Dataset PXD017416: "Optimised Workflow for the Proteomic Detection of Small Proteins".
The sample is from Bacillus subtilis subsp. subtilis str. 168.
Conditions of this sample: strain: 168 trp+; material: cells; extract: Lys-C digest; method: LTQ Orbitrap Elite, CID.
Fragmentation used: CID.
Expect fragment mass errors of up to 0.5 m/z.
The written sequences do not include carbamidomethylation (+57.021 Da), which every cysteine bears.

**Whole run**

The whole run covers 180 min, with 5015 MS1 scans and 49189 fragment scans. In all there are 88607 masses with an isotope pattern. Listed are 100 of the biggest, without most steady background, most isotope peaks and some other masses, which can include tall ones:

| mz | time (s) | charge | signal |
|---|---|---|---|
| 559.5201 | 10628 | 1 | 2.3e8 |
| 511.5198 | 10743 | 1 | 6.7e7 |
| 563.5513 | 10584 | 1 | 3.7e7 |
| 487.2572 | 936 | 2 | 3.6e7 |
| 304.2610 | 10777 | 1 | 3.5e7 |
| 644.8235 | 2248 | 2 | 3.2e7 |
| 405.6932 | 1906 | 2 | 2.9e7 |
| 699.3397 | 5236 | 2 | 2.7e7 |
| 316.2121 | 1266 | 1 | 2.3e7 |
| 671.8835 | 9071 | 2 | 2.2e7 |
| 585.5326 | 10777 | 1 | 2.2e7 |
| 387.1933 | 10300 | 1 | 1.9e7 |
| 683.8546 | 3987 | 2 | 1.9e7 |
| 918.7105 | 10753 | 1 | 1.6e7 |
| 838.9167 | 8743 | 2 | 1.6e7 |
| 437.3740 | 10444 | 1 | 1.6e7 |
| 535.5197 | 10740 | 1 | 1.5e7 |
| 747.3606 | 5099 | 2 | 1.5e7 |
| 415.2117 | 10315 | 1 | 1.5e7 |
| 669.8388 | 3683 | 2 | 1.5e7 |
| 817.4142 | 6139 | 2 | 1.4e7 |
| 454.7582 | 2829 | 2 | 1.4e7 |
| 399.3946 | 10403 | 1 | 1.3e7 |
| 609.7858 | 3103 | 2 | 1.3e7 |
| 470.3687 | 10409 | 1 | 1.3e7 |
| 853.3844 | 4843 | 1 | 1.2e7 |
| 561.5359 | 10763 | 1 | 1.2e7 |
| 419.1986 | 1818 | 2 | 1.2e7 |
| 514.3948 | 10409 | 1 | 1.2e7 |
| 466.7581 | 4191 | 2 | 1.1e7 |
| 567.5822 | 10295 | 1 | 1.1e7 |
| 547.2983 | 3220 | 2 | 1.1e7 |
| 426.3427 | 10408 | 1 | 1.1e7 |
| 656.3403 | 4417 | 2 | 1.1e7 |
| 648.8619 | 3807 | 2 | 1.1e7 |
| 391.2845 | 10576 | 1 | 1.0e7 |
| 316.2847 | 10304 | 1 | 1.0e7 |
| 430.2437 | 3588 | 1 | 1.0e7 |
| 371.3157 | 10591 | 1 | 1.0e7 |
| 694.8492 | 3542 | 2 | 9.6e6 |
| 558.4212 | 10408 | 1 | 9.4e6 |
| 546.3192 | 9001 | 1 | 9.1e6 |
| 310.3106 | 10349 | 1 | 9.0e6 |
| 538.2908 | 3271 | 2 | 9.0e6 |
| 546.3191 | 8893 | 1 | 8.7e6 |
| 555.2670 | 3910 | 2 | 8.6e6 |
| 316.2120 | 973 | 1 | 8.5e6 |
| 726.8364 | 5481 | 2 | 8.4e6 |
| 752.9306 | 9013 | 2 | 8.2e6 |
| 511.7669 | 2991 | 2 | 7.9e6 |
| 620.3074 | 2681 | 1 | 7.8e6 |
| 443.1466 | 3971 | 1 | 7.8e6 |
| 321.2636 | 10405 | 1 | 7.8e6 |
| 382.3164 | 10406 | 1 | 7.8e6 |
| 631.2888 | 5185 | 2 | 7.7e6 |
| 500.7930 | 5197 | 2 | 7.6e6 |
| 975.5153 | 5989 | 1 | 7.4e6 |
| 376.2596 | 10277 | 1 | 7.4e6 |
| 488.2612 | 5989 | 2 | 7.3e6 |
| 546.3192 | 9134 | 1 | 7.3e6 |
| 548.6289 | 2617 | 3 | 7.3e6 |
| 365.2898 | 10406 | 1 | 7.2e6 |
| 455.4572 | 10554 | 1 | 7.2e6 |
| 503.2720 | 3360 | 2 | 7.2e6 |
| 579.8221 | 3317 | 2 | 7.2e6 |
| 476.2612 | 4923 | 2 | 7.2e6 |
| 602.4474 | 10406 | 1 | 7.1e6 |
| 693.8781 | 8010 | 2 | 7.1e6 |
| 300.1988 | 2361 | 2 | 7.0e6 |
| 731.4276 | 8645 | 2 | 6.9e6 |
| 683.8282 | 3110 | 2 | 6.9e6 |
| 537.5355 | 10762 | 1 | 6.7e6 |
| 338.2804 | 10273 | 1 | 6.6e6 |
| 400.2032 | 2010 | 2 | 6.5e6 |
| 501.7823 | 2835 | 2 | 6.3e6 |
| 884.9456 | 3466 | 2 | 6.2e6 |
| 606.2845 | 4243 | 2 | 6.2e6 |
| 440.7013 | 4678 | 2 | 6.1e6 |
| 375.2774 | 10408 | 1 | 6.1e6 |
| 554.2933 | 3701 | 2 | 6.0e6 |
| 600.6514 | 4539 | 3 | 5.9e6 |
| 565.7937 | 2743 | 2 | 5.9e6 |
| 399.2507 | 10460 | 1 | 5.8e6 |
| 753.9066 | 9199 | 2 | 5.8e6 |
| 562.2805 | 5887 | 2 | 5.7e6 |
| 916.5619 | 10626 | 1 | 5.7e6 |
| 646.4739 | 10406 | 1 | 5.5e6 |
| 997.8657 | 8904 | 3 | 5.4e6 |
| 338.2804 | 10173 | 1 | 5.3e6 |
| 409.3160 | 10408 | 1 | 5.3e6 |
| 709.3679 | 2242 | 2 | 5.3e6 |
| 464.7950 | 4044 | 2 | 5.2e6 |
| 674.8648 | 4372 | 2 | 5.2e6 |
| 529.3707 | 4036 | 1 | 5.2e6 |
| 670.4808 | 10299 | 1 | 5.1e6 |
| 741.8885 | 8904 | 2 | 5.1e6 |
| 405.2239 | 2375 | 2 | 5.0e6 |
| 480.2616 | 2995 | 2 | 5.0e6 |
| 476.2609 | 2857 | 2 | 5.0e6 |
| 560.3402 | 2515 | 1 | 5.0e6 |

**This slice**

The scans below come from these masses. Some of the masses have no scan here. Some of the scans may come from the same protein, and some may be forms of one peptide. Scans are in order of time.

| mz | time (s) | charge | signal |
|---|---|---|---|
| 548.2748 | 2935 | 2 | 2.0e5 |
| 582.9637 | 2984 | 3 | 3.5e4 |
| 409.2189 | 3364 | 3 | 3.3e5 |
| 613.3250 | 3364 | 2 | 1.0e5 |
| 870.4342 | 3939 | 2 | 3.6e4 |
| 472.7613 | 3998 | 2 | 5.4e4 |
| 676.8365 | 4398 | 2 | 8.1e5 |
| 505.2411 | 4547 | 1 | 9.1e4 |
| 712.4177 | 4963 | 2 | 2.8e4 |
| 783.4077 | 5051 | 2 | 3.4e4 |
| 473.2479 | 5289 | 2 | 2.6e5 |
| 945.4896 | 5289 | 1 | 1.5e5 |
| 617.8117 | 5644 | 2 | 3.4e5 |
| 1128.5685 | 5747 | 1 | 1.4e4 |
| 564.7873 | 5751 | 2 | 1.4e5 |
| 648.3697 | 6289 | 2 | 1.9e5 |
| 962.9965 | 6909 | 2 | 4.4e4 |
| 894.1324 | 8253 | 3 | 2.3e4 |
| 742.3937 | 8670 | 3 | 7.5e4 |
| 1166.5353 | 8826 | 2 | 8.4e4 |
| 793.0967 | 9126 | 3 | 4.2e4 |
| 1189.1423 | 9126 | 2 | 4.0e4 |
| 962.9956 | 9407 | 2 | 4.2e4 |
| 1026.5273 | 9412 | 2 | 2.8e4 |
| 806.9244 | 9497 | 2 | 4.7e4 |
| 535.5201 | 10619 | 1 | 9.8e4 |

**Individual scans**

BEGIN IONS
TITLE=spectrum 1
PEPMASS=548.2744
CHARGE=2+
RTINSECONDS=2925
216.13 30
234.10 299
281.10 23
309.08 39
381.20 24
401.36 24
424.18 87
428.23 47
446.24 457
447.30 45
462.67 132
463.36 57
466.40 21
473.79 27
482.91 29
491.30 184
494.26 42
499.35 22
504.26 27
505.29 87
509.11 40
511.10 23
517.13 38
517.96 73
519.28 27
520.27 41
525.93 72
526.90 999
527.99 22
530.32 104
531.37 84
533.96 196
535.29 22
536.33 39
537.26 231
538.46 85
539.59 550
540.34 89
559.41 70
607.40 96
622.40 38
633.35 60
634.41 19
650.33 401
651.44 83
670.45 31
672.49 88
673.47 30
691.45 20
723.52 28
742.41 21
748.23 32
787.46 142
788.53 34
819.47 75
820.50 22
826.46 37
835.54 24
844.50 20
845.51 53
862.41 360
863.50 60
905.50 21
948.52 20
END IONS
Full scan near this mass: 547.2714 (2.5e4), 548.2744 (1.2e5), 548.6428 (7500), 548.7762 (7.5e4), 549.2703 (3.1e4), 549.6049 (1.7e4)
Sequence: (+43.01)-AGHDIIPDSK - high
From: Aryl-phospho-beta-D-glucosidase BglH (bglH, P40740)
Ion assignments: 539.59 precursor-H2O++ | 446.24 y4 | 650.33 b6 | 862.41 b8 | 234.10 y2 | 537.26 b5 | 491.30 y9++ | 787.46 y7 | 462.67 y8++ | 672.49 y6 | 424.18 b4 | 651.44 b6 M+1 | 559.41 y5 | 863.50 b8 M+1 | 428.23 y4-H2O | 447.30 y4 M+1 | 309.08 b3 | 622.40 a6 | 788.53 y7 M+1 | 216.13 y2-H2O | 673.47 y6 M+1 | 519.28 b5-H2O | 281.10 a3 | 844.50 b8-H2O

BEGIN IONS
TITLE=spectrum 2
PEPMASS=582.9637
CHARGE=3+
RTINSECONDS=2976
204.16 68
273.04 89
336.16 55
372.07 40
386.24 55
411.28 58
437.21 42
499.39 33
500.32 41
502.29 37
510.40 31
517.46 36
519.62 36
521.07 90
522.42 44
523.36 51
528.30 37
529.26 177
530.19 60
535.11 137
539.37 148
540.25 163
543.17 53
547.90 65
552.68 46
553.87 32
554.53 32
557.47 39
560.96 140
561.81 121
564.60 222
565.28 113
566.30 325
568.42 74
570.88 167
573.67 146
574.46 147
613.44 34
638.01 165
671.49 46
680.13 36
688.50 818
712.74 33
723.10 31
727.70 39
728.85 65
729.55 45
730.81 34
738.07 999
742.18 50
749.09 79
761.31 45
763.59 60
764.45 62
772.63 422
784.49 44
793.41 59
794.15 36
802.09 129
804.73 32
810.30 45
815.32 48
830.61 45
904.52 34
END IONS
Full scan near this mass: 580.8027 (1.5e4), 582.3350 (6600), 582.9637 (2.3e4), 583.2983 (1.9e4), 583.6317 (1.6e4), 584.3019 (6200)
Sequence: SGQVTFSVRDTHIDGK - very high
From: Protein YloV (yloV, O34751)
Ion assignments: 738.07 y13++ | 688.50 y12++ | 772.63 b14++ | 564.60 y10++ | 638.01 y11++ | 539.37 b10++ | 535.11 y14+++ | 802.09 y14++ | 521.07 y9++ | 273.04 b3 | 204.16 y2 | 830.61 y15++ | 372.07 b4

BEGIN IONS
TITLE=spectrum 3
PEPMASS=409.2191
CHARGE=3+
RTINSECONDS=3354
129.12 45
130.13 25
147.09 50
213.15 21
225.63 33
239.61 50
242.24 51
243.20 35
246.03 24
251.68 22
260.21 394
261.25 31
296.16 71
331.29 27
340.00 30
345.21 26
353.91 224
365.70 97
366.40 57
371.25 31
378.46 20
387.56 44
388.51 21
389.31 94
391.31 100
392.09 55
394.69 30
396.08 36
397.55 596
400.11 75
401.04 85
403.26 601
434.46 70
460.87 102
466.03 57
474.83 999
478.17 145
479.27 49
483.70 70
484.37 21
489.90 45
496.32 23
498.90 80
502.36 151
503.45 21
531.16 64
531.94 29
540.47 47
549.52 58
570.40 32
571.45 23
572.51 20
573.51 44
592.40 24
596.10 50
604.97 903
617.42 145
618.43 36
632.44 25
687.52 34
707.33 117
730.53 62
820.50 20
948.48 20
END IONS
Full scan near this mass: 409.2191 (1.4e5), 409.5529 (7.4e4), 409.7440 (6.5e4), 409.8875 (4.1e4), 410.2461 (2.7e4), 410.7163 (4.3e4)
Sequence: QTEHLDLELK - very high
From: Phosphoglucomutase (pgcA, P18159)
Ion assignments: 474.83 b8-H2O++ | 403.26 precursor-H2O+++ | 260.21 y2 | 353.91 b6-H2O++ | 502.36 y4 | 478.17 b4-H2O | 617.42 y5 | 707.33 b6-NH3 | 365.70 y6++ | 389.31 y3 | 498.90 y8++ | 434.46 y7++ | 730.53 y6 | 549.52 y9++ | 242.24 y2-H2O | 147.09 y1 | 129.12 y1-H2O | 618.43 y5 M+1 | 371.25 y3-H2O | 331.29 a3 | 496.32 b4 | 503.45 y4 M+1 | 213.15 b2-NH3 | 948.48 b8-H2O

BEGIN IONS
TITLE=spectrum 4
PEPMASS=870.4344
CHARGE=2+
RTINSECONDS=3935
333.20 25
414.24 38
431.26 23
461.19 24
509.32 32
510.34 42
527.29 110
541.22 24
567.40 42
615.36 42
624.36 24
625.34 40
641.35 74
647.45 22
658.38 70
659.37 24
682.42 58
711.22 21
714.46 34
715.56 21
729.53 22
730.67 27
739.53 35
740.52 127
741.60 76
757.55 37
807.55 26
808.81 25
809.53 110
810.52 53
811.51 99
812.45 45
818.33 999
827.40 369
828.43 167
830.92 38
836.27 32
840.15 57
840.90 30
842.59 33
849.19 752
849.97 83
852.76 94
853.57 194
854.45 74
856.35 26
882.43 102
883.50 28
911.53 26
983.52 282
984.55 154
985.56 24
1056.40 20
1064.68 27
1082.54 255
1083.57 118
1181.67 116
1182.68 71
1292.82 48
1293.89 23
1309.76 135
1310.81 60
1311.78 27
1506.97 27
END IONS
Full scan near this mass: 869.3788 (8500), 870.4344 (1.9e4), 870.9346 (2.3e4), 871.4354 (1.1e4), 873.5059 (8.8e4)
Sequence: MAGK(+43.01)QVVTAEDYAVSK - low or (+43.01)-MAGKQVVTAEDYAVSK - low
From: Phosphoglucomutase (pgcA, P18159)
Ion assignments for the leading candidate: 983.52 y9 | 1082.54 y10 | 984.55 y9 M+1 | 1309.76 y12 | 740.52 b7-NH3 | 1083.57 y10 M+1 | 1181.67 y11 | 882.43 y8 | 811.51 y7 | 741.60 b7-NH3 M+1 | 641.35 b6-NH3 | 1182.68 y11 M+1 | 658.38 b6 | 1310.81 y12 M+1 | 682.42 y6 | 812.45 y7 M+1 | 567.40 y5 | 414.24 b4-NH3 | 757.55 b7 | 739.53 b7-H2O | 883.50 y8 M+1 | 911.53 b9-H2O | 333.20 y3 | 541.22 b5-H2O | 659.37 b6 M+1 | 431.26 b4 | 729.53 a7

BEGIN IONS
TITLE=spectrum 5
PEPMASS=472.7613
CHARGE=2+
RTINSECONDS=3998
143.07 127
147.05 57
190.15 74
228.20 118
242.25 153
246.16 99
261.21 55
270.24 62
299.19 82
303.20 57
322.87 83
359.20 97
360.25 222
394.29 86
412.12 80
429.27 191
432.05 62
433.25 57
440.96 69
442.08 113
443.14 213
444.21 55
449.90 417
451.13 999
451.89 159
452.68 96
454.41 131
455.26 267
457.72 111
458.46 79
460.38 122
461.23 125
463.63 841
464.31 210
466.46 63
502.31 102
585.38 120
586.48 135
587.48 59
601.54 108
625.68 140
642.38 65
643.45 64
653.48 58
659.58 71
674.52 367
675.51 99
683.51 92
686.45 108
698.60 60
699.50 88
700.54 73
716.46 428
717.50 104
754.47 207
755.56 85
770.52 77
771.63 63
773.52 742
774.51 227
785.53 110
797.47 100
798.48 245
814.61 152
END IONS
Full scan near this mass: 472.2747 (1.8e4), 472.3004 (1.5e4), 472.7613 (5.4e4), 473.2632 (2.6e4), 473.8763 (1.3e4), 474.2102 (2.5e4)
Sequence: (+43.01)-SGGNLLGGVK - high
From: Aryl-phospho-beta-D-glucosidase BglH (bglH, P40740)
Ion assignments: 463.63 precursor-H2O++ | 455.26 b5-NH3 | 798.48 b9 | 360.25 y4 | 814.61 y9 | 586.48 y6 | 585.38 b6 | 228.20 y2-H2O | 797.47 y9-NH3 | 246.16 y2 | 359.20 b4 | 683.51 y7-NH3 | 699.50 b8 | 770.52 a9 | 642.38 b7 | 587.48 y6 M+1 | 147.05 y1 | 303.20 y3

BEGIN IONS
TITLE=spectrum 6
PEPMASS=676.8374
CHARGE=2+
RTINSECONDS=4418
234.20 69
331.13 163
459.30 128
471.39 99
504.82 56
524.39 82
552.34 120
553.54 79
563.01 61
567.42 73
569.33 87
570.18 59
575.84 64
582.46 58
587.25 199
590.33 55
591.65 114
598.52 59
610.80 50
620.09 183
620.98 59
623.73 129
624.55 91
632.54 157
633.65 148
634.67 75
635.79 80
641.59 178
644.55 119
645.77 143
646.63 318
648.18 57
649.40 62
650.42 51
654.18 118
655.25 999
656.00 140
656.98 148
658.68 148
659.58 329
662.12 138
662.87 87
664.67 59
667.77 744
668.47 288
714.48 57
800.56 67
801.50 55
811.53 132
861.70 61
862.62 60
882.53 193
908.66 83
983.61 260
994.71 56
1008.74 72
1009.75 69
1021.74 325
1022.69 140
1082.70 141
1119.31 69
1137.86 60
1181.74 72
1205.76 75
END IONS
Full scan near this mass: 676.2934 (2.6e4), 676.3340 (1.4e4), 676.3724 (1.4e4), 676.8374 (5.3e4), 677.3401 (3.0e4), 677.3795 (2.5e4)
Sequence: (+43.01)-QVVTAEDYAVSK - high
From: Phosphoglucomutase (pgcA, P18159)
Ion assignments: 667.77 precursor-H2O++ | 983.61 y9 | 882.53 y8 | 1082.70 y10 | 811.53 y7 | 591.65 y11++ | 471.39 b4 | 524.39 b5-H2O | 567.42 y5 | 1181.74 y11 | 234.20 y2

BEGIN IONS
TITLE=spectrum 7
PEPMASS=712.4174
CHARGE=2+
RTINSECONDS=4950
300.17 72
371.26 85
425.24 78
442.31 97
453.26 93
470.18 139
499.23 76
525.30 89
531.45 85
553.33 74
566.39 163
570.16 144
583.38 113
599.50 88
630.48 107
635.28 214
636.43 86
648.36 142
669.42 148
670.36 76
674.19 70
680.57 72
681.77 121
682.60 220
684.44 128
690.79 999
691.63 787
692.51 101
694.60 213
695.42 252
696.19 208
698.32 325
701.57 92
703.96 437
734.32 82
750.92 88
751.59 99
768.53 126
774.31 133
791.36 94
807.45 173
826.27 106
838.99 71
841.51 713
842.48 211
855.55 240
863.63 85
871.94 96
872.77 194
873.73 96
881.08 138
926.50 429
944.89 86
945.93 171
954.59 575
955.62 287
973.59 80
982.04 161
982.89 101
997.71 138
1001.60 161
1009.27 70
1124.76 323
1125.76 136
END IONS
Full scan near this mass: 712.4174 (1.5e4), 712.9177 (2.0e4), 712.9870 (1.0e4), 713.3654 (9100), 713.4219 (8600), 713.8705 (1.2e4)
Sequence: unassigned

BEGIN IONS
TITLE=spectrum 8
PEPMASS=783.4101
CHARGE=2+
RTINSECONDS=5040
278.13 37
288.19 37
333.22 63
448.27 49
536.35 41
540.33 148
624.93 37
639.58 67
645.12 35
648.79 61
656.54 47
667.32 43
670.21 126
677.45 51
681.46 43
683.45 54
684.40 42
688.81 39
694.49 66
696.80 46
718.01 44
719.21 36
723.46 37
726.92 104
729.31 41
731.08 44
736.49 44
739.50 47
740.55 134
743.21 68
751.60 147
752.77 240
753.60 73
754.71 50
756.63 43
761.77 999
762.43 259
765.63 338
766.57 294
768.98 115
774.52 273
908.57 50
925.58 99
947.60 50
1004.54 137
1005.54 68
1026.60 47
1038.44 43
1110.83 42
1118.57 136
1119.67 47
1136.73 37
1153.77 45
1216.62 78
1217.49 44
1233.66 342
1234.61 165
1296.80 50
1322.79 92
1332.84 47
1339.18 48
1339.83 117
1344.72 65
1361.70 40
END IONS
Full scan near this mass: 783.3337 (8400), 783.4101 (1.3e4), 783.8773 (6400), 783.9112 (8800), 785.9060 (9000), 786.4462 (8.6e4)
Sequence: IIGEDIDK(+43.01)VYTEK - high
From: Phosphoglucomutase (pgcA, P18159)
Ion assignments: 774.52 precursor-H2O++ | 540.33 y4 | 1339.83 y11 | 726.92 y12++ | 925.58 y7 | 1322.79 y11-NH3 | 639.58 y5 | 908.57 y7-NH3 | 1026.60 b9 | 1153.77 y9 | 756.63 b7 | 1136.73 y9-NH3

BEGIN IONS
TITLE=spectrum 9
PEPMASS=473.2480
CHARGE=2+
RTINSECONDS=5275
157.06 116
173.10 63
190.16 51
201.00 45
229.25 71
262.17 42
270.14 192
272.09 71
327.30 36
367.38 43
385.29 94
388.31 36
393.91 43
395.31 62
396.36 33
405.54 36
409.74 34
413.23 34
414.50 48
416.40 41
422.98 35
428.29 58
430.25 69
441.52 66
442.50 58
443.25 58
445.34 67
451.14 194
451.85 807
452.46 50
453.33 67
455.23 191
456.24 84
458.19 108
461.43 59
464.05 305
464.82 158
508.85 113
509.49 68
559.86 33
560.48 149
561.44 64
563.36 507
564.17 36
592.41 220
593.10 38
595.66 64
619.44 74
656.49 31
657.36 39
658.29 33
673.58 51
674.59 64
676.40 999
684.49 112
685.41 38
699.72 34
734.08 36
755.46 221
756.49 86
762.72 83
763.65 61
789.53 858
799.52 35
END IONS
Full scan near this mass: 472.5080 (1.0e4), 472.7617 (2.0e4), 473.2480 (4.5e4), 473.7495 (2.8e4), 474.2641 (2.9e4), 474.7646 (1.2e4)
Sequence: (+43.01)-IIGEDIDK - high
From: Phosphoglucomutase (pgcA, P18159)
Ion assignments: 676.40 y6 | 789.53 y7 | 464.05 precursor-H2O++ | 270.14 b2 | 157.06 b1 | 684.49 b6 | 619.44 y5 | 262.17 y2 | 685.41 b6 M+1 | 327.30 b3 | 799.52 b7

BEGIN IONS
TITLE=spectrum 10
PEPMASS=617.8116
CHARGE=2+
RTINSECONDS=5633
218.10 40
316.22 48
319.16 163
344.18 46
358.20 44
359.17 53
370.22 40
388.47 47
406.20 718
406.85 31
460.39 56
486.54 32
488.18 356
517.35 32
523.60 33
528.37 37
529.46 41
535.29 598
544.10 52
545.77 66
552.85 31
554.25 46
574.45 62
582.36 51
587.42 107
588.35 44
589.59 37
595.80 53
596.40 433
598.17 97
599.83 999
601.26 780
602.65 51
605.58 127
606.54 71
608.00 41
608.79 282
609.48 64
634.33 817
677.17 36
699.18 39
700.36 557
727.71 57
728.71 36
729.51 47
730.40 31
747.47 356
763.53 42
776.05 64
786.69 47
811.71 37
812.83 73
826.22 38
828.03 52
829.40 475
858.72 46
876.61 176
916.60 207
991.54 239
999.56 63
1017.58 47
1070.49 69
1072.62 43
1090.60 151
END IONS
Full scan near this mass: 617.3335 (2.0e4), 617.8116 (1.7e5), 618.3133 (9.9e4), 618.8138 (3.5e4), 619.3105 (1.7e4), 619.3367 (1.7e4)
Sequence: (+43.01)-TVDEIVESTAK - high
From: Phosphoglucomutase (pgcA, P18159)
Ion assignments: 634.33 y6 | 601.26 b5 | 406.20 y4 | 535.29 y5 | 700.36 b6 | 829.40 b7 | 488.18 b4 | 747.47 y7 | 608.79 precursor-H2O++ | 991.54 y9 | 916.60 b8 | 876.61 y8 | 319.16 y3 | 1090.60 y10 | 1070.49 b10-H2O | 545.77 y10++ | 999.56 b9-H2O | 359.17 b3 | 1017.58 b9 | 729.51 y7-H2O | 1072.62 y10-H2O | 218.10 y2 | 517.35 y5-H2O

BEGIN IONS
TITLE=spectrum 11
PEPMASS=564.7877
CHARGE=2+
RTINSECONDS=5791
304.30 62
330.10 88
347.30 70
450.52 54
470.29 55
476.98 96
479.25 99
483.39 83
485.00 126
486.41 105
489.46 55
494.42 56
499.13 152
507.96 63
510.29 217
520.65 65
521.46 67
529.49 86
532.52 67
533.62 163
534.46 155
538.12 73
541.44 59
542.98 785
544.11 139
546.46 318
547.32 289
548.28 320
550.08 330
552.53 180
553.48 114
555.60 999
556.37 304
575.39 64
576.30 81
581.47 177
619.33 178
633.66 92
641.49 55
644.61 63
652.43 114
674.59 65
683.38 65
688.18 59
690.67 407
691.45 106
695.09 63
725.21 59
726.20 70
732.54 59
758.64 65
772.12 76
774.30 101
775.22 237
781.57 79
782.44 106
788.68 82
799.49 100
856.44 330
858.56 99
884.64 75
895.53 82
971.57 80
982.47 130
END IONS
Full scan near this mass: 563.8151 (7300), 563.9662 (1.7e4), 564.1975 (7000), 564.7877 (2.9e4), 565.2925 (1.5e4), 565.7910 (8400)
Sequence: (+43.01)-ASAGFAAYISK - high
From: Phosphoglucomutase (pgcA, P18159)
Ion assignments: 555.60 precursor-H2O++ | 856.44 y8 | 548.28 b6 | 510.29 y4 | 619.33 b7 | 581.47 y5 | 982.47 b10 | 652.43 y6 | 782.44 b8 or y7-NH3 | 799.49 y7 | 330.10 b4 | 895.53 b9 | 347.30 y3 | 507.96 y10++

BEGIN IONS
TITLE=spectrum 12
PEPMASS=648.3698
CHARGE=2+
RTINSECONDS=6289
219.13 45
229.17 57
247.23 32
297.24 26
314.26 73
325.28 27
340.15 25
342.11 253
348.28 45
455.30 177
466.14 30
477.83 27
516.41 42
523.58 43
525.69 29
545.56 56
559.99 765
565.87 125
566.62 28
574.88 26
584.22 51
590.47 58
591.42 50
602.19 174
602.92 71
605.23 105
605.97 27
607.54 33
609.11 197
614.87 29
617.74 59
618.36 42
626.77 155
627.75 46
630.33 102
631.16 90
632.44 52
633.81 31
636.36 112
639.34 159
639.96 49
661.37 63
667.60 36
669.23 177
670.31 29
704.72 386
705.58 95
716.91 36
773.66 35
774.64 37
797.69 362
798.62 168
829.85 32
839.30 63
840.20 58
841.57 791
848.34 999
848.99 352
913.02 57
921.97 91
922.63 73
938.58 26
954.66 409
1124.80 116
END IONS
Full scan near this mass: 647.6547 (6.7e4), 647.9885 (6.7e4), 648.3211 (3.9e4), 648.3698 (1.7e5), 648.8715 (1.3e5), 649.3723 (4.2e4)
Sequence: unknown

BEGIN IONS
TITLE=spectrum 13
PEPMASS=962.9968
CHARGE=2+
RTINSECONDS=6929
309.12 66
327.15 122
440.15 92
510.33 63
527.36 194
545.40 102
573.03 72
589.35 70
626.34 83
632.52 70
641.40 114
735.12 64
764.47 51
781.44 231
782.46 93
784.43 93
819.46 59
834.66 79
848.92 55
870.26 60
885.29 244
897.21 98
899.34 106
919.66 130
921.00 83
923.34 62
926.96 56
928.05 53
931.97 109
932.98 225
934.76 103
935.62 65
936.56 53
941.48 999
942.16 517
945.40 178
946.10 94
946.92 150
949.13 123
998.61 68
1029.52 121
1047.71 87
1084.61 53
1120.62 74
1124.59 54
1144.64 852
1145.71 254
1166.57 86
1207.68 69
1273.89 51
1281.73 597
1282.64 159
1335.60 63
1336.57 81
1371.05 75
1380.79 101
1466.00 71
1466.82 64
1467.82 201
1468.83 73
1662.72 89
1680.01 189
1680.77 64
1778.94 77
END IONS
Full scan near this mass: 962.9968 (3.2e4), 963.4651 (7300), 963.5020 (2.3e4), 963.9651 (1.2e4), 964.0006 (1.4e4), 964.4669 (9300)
Sequence: (+43.01)-LTSISVHPELSEEVDVK - high
From: Phosphoglucomutase (pgcA, P18159)
Ion assignments: 1144.64 y10 | 1281.73 y11 | 1145.71 y10 M+1 | 885.29 y16++ | 781.44 b7 | 1467.82 y13 | 527.36 b5-H2O | 1680.01 b15 | 1282.64 y11 M+1 | 327.15 b3-H2O | 1029.52 y9-H2O | 641.40 y11++ | 545.40 b5 | 1380.79 y12 | 782.46 b7 M+1 | 1047.71 y9 | 626.34 b6-H2O | 834.66 y15++ | 1778.94 b16 | 1120.62 b10 | 1468.83 y13 M+1 | 573.03 y10++ | 632.52 y11-H2O++ | 589.35 y5 | 1207.68 b11 | 764.47 b7-NH3

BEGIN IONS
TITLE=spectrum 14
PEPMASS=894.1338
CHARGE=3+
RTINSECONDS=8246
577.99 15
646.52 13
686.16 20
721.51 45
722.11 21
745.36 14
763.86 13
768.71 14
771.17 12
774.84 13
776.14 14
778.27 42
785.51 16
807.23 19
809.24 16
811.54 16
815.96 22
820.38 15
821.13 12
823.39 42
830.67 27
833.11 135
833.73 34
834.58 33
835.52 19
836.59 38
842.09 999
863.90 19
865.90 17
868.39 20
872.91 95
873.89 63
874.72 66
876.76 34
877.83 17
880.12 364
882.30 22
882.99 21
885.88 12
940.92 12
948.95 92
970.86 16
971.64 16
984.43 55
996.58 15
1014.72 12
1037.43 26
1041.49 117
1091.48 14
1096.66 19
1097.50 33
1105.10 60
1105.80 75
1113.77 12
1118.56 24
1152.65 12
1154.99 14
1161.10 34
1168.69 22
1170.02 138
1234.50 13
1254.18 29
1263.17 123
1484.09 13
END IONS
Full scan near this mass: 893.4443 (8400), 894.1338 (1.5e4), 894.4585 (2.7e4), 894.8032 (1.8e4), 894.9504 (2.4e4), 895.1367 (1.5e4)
Sequence: (+43.01)-LGEEQNADILIATDPDADRLGIAVK - moderate
From: Phosphoglucomutase (pgcA, P18159), if the peptide is right
Ion assignments: 842.09 y24+++ | 1170.02 y22++ | 948.95 y18++ | 1105.10 y21++ | 721.51 y14++ | 778.27 y15++ | 1097.50 b20++

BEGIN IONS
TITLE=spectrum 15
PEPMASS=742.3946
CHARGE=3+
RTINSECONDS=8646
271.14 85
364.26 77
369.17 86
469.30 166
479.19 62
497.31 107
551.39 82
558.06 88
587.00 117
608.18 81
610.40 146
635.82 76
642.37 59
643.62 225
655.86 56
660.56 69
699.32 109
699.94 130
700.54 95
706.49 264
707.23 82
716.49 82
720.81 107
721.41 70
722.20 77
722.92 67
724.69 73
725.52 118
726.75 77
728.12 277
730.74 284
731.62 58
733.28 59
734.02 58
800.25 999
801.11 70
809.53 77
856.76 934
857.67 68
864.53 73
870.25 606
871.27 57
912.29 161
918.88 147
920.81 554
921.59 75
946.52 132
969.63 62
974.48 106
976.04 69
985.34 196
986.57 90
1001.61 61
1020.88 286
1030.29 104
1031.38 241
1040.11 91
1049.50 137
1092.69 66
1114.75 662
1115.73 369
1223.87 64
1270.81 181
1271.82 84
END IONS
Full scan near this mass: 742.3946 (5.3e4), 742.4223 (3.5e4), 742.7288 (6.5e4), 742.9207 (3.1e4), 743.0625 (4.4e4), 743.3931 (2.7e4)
Sequence: QGAEQIEAILASFRQNPPQK - very high
From: Phosphoglucomutase (pgcA, P18159)
Ion assignments: 800.25 y14++ | 856.76 y15++ | 870.25 b16-H2O++ | 920.81 y16++ | 1020.88 y18++ | 643.62 y11++ | 985.34 y17++ | 469.30 y4 | 1049.50 y19++ | 699.94 y12++ or y19+++ | 587.00 y10++ | 1040.11 b19++ or y19-H2O++ | 369.17 b4-NH3 | 551.39 y9++

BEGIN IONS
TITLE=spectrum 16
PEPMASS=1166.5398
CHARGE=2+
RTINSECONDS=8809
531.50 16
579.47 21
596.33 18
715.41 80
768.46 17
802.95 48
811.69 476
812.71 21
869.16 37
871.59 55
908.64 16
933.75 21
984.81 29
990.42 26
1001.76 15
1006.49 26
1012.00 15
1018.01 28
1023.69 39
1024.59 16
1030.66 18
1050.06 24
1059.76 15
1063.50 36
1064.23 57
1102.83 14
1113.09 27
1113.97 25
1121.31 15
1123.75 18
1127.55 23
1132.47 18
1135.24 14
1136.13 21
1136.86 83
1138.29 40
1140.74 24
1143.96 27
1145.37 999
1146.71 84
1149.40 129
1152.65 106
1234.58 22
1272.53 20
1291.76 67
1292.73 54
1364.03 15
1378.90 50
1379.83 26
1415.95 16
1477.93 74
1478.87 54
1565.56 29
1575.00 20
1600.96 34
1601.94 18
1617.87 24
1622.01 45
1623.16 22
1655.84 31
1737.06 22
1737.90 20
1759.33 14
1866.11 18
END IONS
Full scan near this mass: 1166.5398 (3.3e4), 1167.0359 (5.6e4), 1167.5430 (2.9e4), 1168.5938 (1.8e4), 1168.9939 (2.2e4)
Sequence: (+43.01)-YFLEDGSWFCLRPSGTEPK - high
From: Phosphoglucomutase (pgcA, P18159)
Ion assignments: 811.69 y14++ | 715.41 y7 | 1477.93 y12 | 1291.76 y11 | 871.59 y8 | 1292.73 y11 M+1 | 1478.87 y12 M+1 | 1622.01 y14 | 1023.69 b8-H2O | 869.16 y15++ | 1600.96 b12-NH3 | 984.81 y9 | 1617.87 b12 | 1127.55 y10-NH3 | 1737.06 y15 | 1623.16 y14 M+1 | 933.75 y16++ | 1737.90 y15 M+1 | 1601.94 b12-NH3 M+1 | 531.50 y5 | 1024.59 b8-H2O M+1

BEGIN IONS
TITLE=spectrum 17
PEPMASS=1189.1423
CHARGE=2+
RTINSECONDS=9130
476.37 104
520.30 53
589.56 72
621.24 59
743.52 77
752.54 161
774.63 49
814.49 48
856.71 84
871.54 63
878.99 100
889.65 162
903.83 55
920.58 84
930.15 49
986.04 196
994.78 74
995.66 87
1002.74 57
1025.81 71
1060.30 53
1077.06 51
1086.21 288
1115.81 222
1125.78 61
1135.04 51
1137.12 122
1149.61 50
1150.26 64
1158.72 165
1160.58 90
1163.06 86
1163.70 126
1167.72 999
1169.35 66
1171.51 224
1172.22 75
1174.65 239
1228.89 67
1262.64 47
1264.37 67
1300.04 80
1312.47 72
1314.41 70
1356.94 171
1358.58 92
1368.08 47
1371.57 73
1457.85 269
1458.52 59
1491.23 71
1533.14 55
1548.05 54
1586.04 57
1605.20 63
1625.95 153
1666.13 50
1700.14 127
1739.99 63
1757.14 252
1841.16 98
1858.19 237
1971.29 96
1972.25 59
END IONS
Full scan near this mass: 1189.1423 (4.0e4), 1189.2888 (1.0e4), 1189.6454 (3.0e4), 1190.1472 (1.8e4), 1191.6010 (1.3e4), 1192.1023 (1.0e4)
Sequence: (+43.01)-YTVLTGNQTGALLLHYLLSEK - high
From: Phosphoglucomutase (pgcA, P18159)
Ion assignments: 1086.21 y20++ | 1457.85 y13 | 1757.14 y16 | 1858.19 y17 | 1115.81 y9 | 1356.94 y12 | 889.65 y7 | 752.54 y6 | 1625.95 b15 | 1700.14 y15 | 476.37 y4 | 878.99 y16++ | 1841.16 y17-NH3 | 1971.29 y18 | 920.58 b8 | 1300.04 y11 | 589.56 y5 | 1228.89 y10 | 1739.99 y16-NH3 | 871.54 y7-H2O | 1972.25 y18 M+1 | 1586.04 y14 | 1002.74 y8 | 520.30 b4 | 1149.61 b11 | 774.63 b7-H2O | 1262.64 b12

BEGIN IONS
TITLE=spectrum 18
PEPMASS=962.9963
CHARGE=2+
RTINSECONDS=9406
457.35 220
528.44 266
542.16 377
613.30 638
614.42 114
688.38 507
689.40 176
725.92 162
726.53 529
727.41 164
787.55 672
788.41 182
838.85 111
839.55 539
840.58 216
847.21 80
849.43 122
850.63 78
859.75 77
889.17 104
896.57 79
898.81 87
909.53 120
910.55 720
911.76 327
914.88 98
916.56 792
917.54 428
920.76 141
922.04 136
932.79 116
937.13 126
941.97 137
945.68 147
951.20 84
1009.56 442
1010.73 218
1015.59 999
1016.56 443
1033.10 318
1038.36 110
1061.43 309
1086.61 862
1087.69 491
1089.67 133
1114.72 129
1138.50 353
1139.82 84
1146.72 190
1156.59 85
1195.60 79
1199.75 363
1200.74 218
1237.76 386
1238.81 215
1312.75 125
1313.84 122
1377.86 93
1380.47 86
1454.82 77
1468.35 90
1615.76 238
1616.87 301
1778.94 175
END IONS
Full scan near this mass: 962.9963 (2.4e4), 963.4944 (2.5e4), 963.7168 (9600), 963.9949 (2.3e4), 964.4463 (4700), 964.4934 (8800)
Sequence: (+43.01)-DAIQAALLAVEVCAFYK - high
From: Phosphoglucomutase (pgcA, P18159)
Ion assignments: 1015.59 y8 | 1086.61 y9 | 916.56 y7 | 910.55 b9 | 787.55 y6 | 613.30 b6 | 839.55 b8 | 726.53 b7 | 688.38 y5 | 1087.69 y9 M+1 | 1016.56 y8 M+1 | 1009.56 b10 | 917.54 y7 M+1 | 1237.76 b12 | 542.16 b5 | 1199.75 y10 | 1138.50 b11 | 528.44 y4 | 1615.76 b15 | 457.35 y3 | 1010.73 b10 M+1 | 1200.74 y10 M+1 | 840.58 b8 M+1 | 1238.81 b12 M+1 | 788.41 y6 M+1 | 689.40 y5 M+1 | 1778.94 b16 | 727.41 b7 M+1 | 1312.75 y11 | 1313.84 y11 M+1 | 614.42 b6 M+1 | 1454.82 y13

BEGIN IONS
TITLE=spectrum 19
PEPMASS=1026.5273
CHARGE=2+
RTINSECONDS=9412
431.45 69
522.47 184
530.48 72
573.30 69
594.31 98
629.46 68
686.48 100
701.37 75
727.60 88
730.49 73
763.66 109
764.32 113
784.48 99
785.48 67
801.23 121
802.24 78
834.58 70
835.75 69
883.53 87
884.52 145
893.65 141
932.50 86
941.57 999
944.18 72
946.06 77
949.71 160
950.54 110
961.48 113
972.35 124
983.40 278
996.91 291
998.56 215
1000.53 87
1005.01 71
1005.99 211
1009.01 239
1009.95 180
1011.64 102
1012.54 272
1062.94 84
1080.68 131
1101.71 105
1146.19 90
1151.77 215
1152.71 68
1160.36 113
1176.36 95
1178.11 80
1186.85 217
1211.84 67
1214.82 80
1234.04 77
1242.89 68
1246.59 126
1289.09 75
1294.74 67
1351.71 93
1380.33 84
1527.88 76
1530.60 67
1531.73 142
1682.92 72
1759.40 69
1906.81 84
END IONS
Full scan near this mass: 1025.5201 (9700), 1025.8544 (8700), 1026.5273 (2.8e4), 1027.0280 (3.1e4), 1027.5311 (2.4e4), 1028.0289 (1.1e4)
Sequence: (+43.01)-QPYGIVTVAMGEGIADLFK - low
From: Protein YloV (yloV, O34751), if the peptide is right
Ion assignments: 1151.77 y11 | 522.47 y4 | 949.71 y9 | 884.52 b8-NH3 | 1080.68 y10 | 950.54 y9 M+1 | 763.66 y7 | 784.48 b7-H2O | 1351.71 y13 | 883.53 b8-H2O | 701.37 b6 | 1152.71 y11 M+1

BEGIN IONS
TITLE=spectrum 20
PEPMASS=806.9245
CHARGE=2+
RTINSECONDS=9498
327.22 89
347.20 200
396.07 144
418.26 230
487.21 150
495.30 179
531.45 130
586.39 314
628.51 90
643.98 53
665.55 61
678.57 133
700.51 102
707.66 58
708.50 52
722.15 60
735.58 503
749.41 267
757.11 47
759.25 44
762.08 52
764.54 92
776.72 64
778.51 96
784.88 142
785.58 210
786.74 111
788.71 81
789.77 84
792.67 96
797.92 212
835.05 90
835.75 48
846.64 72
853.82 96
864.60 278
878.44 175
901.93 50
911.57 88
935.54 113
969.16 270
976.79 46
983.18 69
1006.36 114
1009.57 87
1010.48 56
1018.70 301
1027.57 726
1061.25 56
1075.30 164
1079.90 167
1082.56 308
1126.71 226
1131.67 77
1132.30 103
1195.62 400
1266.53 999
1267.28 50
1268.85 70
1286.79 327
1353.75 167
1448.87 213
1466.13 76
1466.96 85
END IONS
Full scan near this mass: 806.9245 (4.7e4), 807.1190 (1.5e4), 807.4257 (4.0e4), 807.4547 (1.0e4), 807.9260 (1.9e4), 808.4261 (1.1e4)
Sequence: (+43.01)-GLLCVYEGFLASLK - high
From: Protein YloV (yloV, O34751)
Ion assignments: 1266.53 b11 | 1027.57 y9 | 735.58 y7 | 1195.62 b10 | 1286.79 y11 | 586.39 b5 | 1082.56 b9 | 864.60 y8 | 749.41 b6 | 418.26 y4 | 1126.71 y10 | 1448.87 b13-H2O | 797.92 precursor-H2O++ | 347.20 y3 | 878.44 b7 | 1353.75 b12 | 487.21 b4 | 678.57 y6 | 531.45 y5 | 935.54 b8 | 700.51 y12++ | 327.22 b3 | 1009.57 y9-H2O | 1466.96 b13 | 846.64 y8-H2O | 1268.85 y11-H2O | 643.98 y11++ | 757.11 y13++

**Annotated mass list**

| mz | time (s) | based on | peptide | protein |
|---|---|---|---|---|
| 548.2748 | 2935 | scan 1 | (+43.01)-AGHDIIPDSK | bglH |
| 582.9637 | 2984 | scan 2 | SGQVTFSVRDTHIDGK | yloV |
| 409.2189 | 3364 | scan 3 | QTEHLDLELK | pgcA |
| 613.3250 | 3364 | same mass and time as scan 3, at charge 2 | QTEHLDLELK | pgcA |
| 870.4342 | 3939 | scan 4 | MAGK(+43.01)QVVTAEDYAVSK (site uncertain) | pgcA |
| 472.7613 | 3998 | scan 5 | (+43.01)-SGGNLLGGVK | bglH |
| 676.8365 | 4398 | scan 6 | (+43.01)-QVVTAEDYAVSK | pgcA |
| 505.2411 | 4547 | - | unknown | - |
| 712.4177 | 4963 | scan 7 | unknown | - |
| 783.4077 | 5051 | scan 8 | IIGEDIDK(+43.01)VYTEK | pgcA |
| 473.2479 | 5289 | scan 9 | (+43.01)-IIGEDIDK | pgcA |
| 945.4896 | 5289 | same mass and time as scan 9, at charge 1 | (+43.01)-IIGEDIDK | pgcA |
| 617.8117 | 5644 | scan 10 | (+43.01)-TVDEIVESTAK | pgcA |
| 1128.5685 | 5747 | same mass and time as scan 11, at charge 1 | (+43.01)-ASAGFAAYISK | pgcA |
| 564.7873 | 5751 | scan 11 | (+43.01)-ASAGFAAYISK | pgcA |
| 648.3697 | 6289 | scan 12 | unknown | - |
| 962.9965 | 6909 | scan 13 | (+43.01)-LTSISVHPELSEEVDVK | pgcA |
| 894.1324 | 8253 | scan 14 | (+43.01)-LGEEQNADILIATDPDADRLGIAVK (uncertain) | pgcA, if the peptide is right |
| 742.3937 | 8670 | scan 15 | QGAEQIEAILASFRQNPPQK | pgcA |
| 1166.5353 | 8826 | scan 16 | (+43.01)-YFLEDGSWFCLRPSGTEPK | pgcA |
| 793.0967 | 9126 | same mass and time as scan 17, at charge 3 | (+43.01)-YTVLTGNQTGALLLHYLLSEK | pgcA |
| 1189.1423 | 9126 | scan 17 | (+43.01)-YTVLTGNQTGALLLHYLLSEK | pgcA |
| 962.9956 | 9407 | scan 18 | (+43.01)-DAIQAALLAVEVCAFYK | pgcA |
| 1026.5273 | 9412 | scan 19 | (+43.01)-QPYGIVTVAMGEGIADLFK (only a guess) | yloV, if the peptide is right |
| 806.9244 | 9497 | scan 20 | (+43.01)-GLLCVYEGFLASLK | yloV |
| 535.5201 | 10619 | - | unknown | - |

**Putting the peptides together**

- Scans 1 and 5: 2 peptides of Aryl-phospho-beta-D-glucosidase BglH (bglH, P40740). These scans cover residues 218-227 and 322-331 of its 469 residues.
- Scans 2 and 20: 2 peptides of Protein YloV (yloV, O34751). These scans cover residues 191-204 and 451-466 of its 553 residues. Scan 19 may belong here too.
- Scans 3, 4, 6, 8, 9, 10, 11, 13, 15, 16, 17 and 18: 12 peptides of Phosphoglucomutase (pgcA, P18159). These scans cover residues 12-21, 68-78, 202-231, 320-340, 418-434, 467-502, 524-542 and 571-581 of its 581 residues. Scan 14 may belong here too.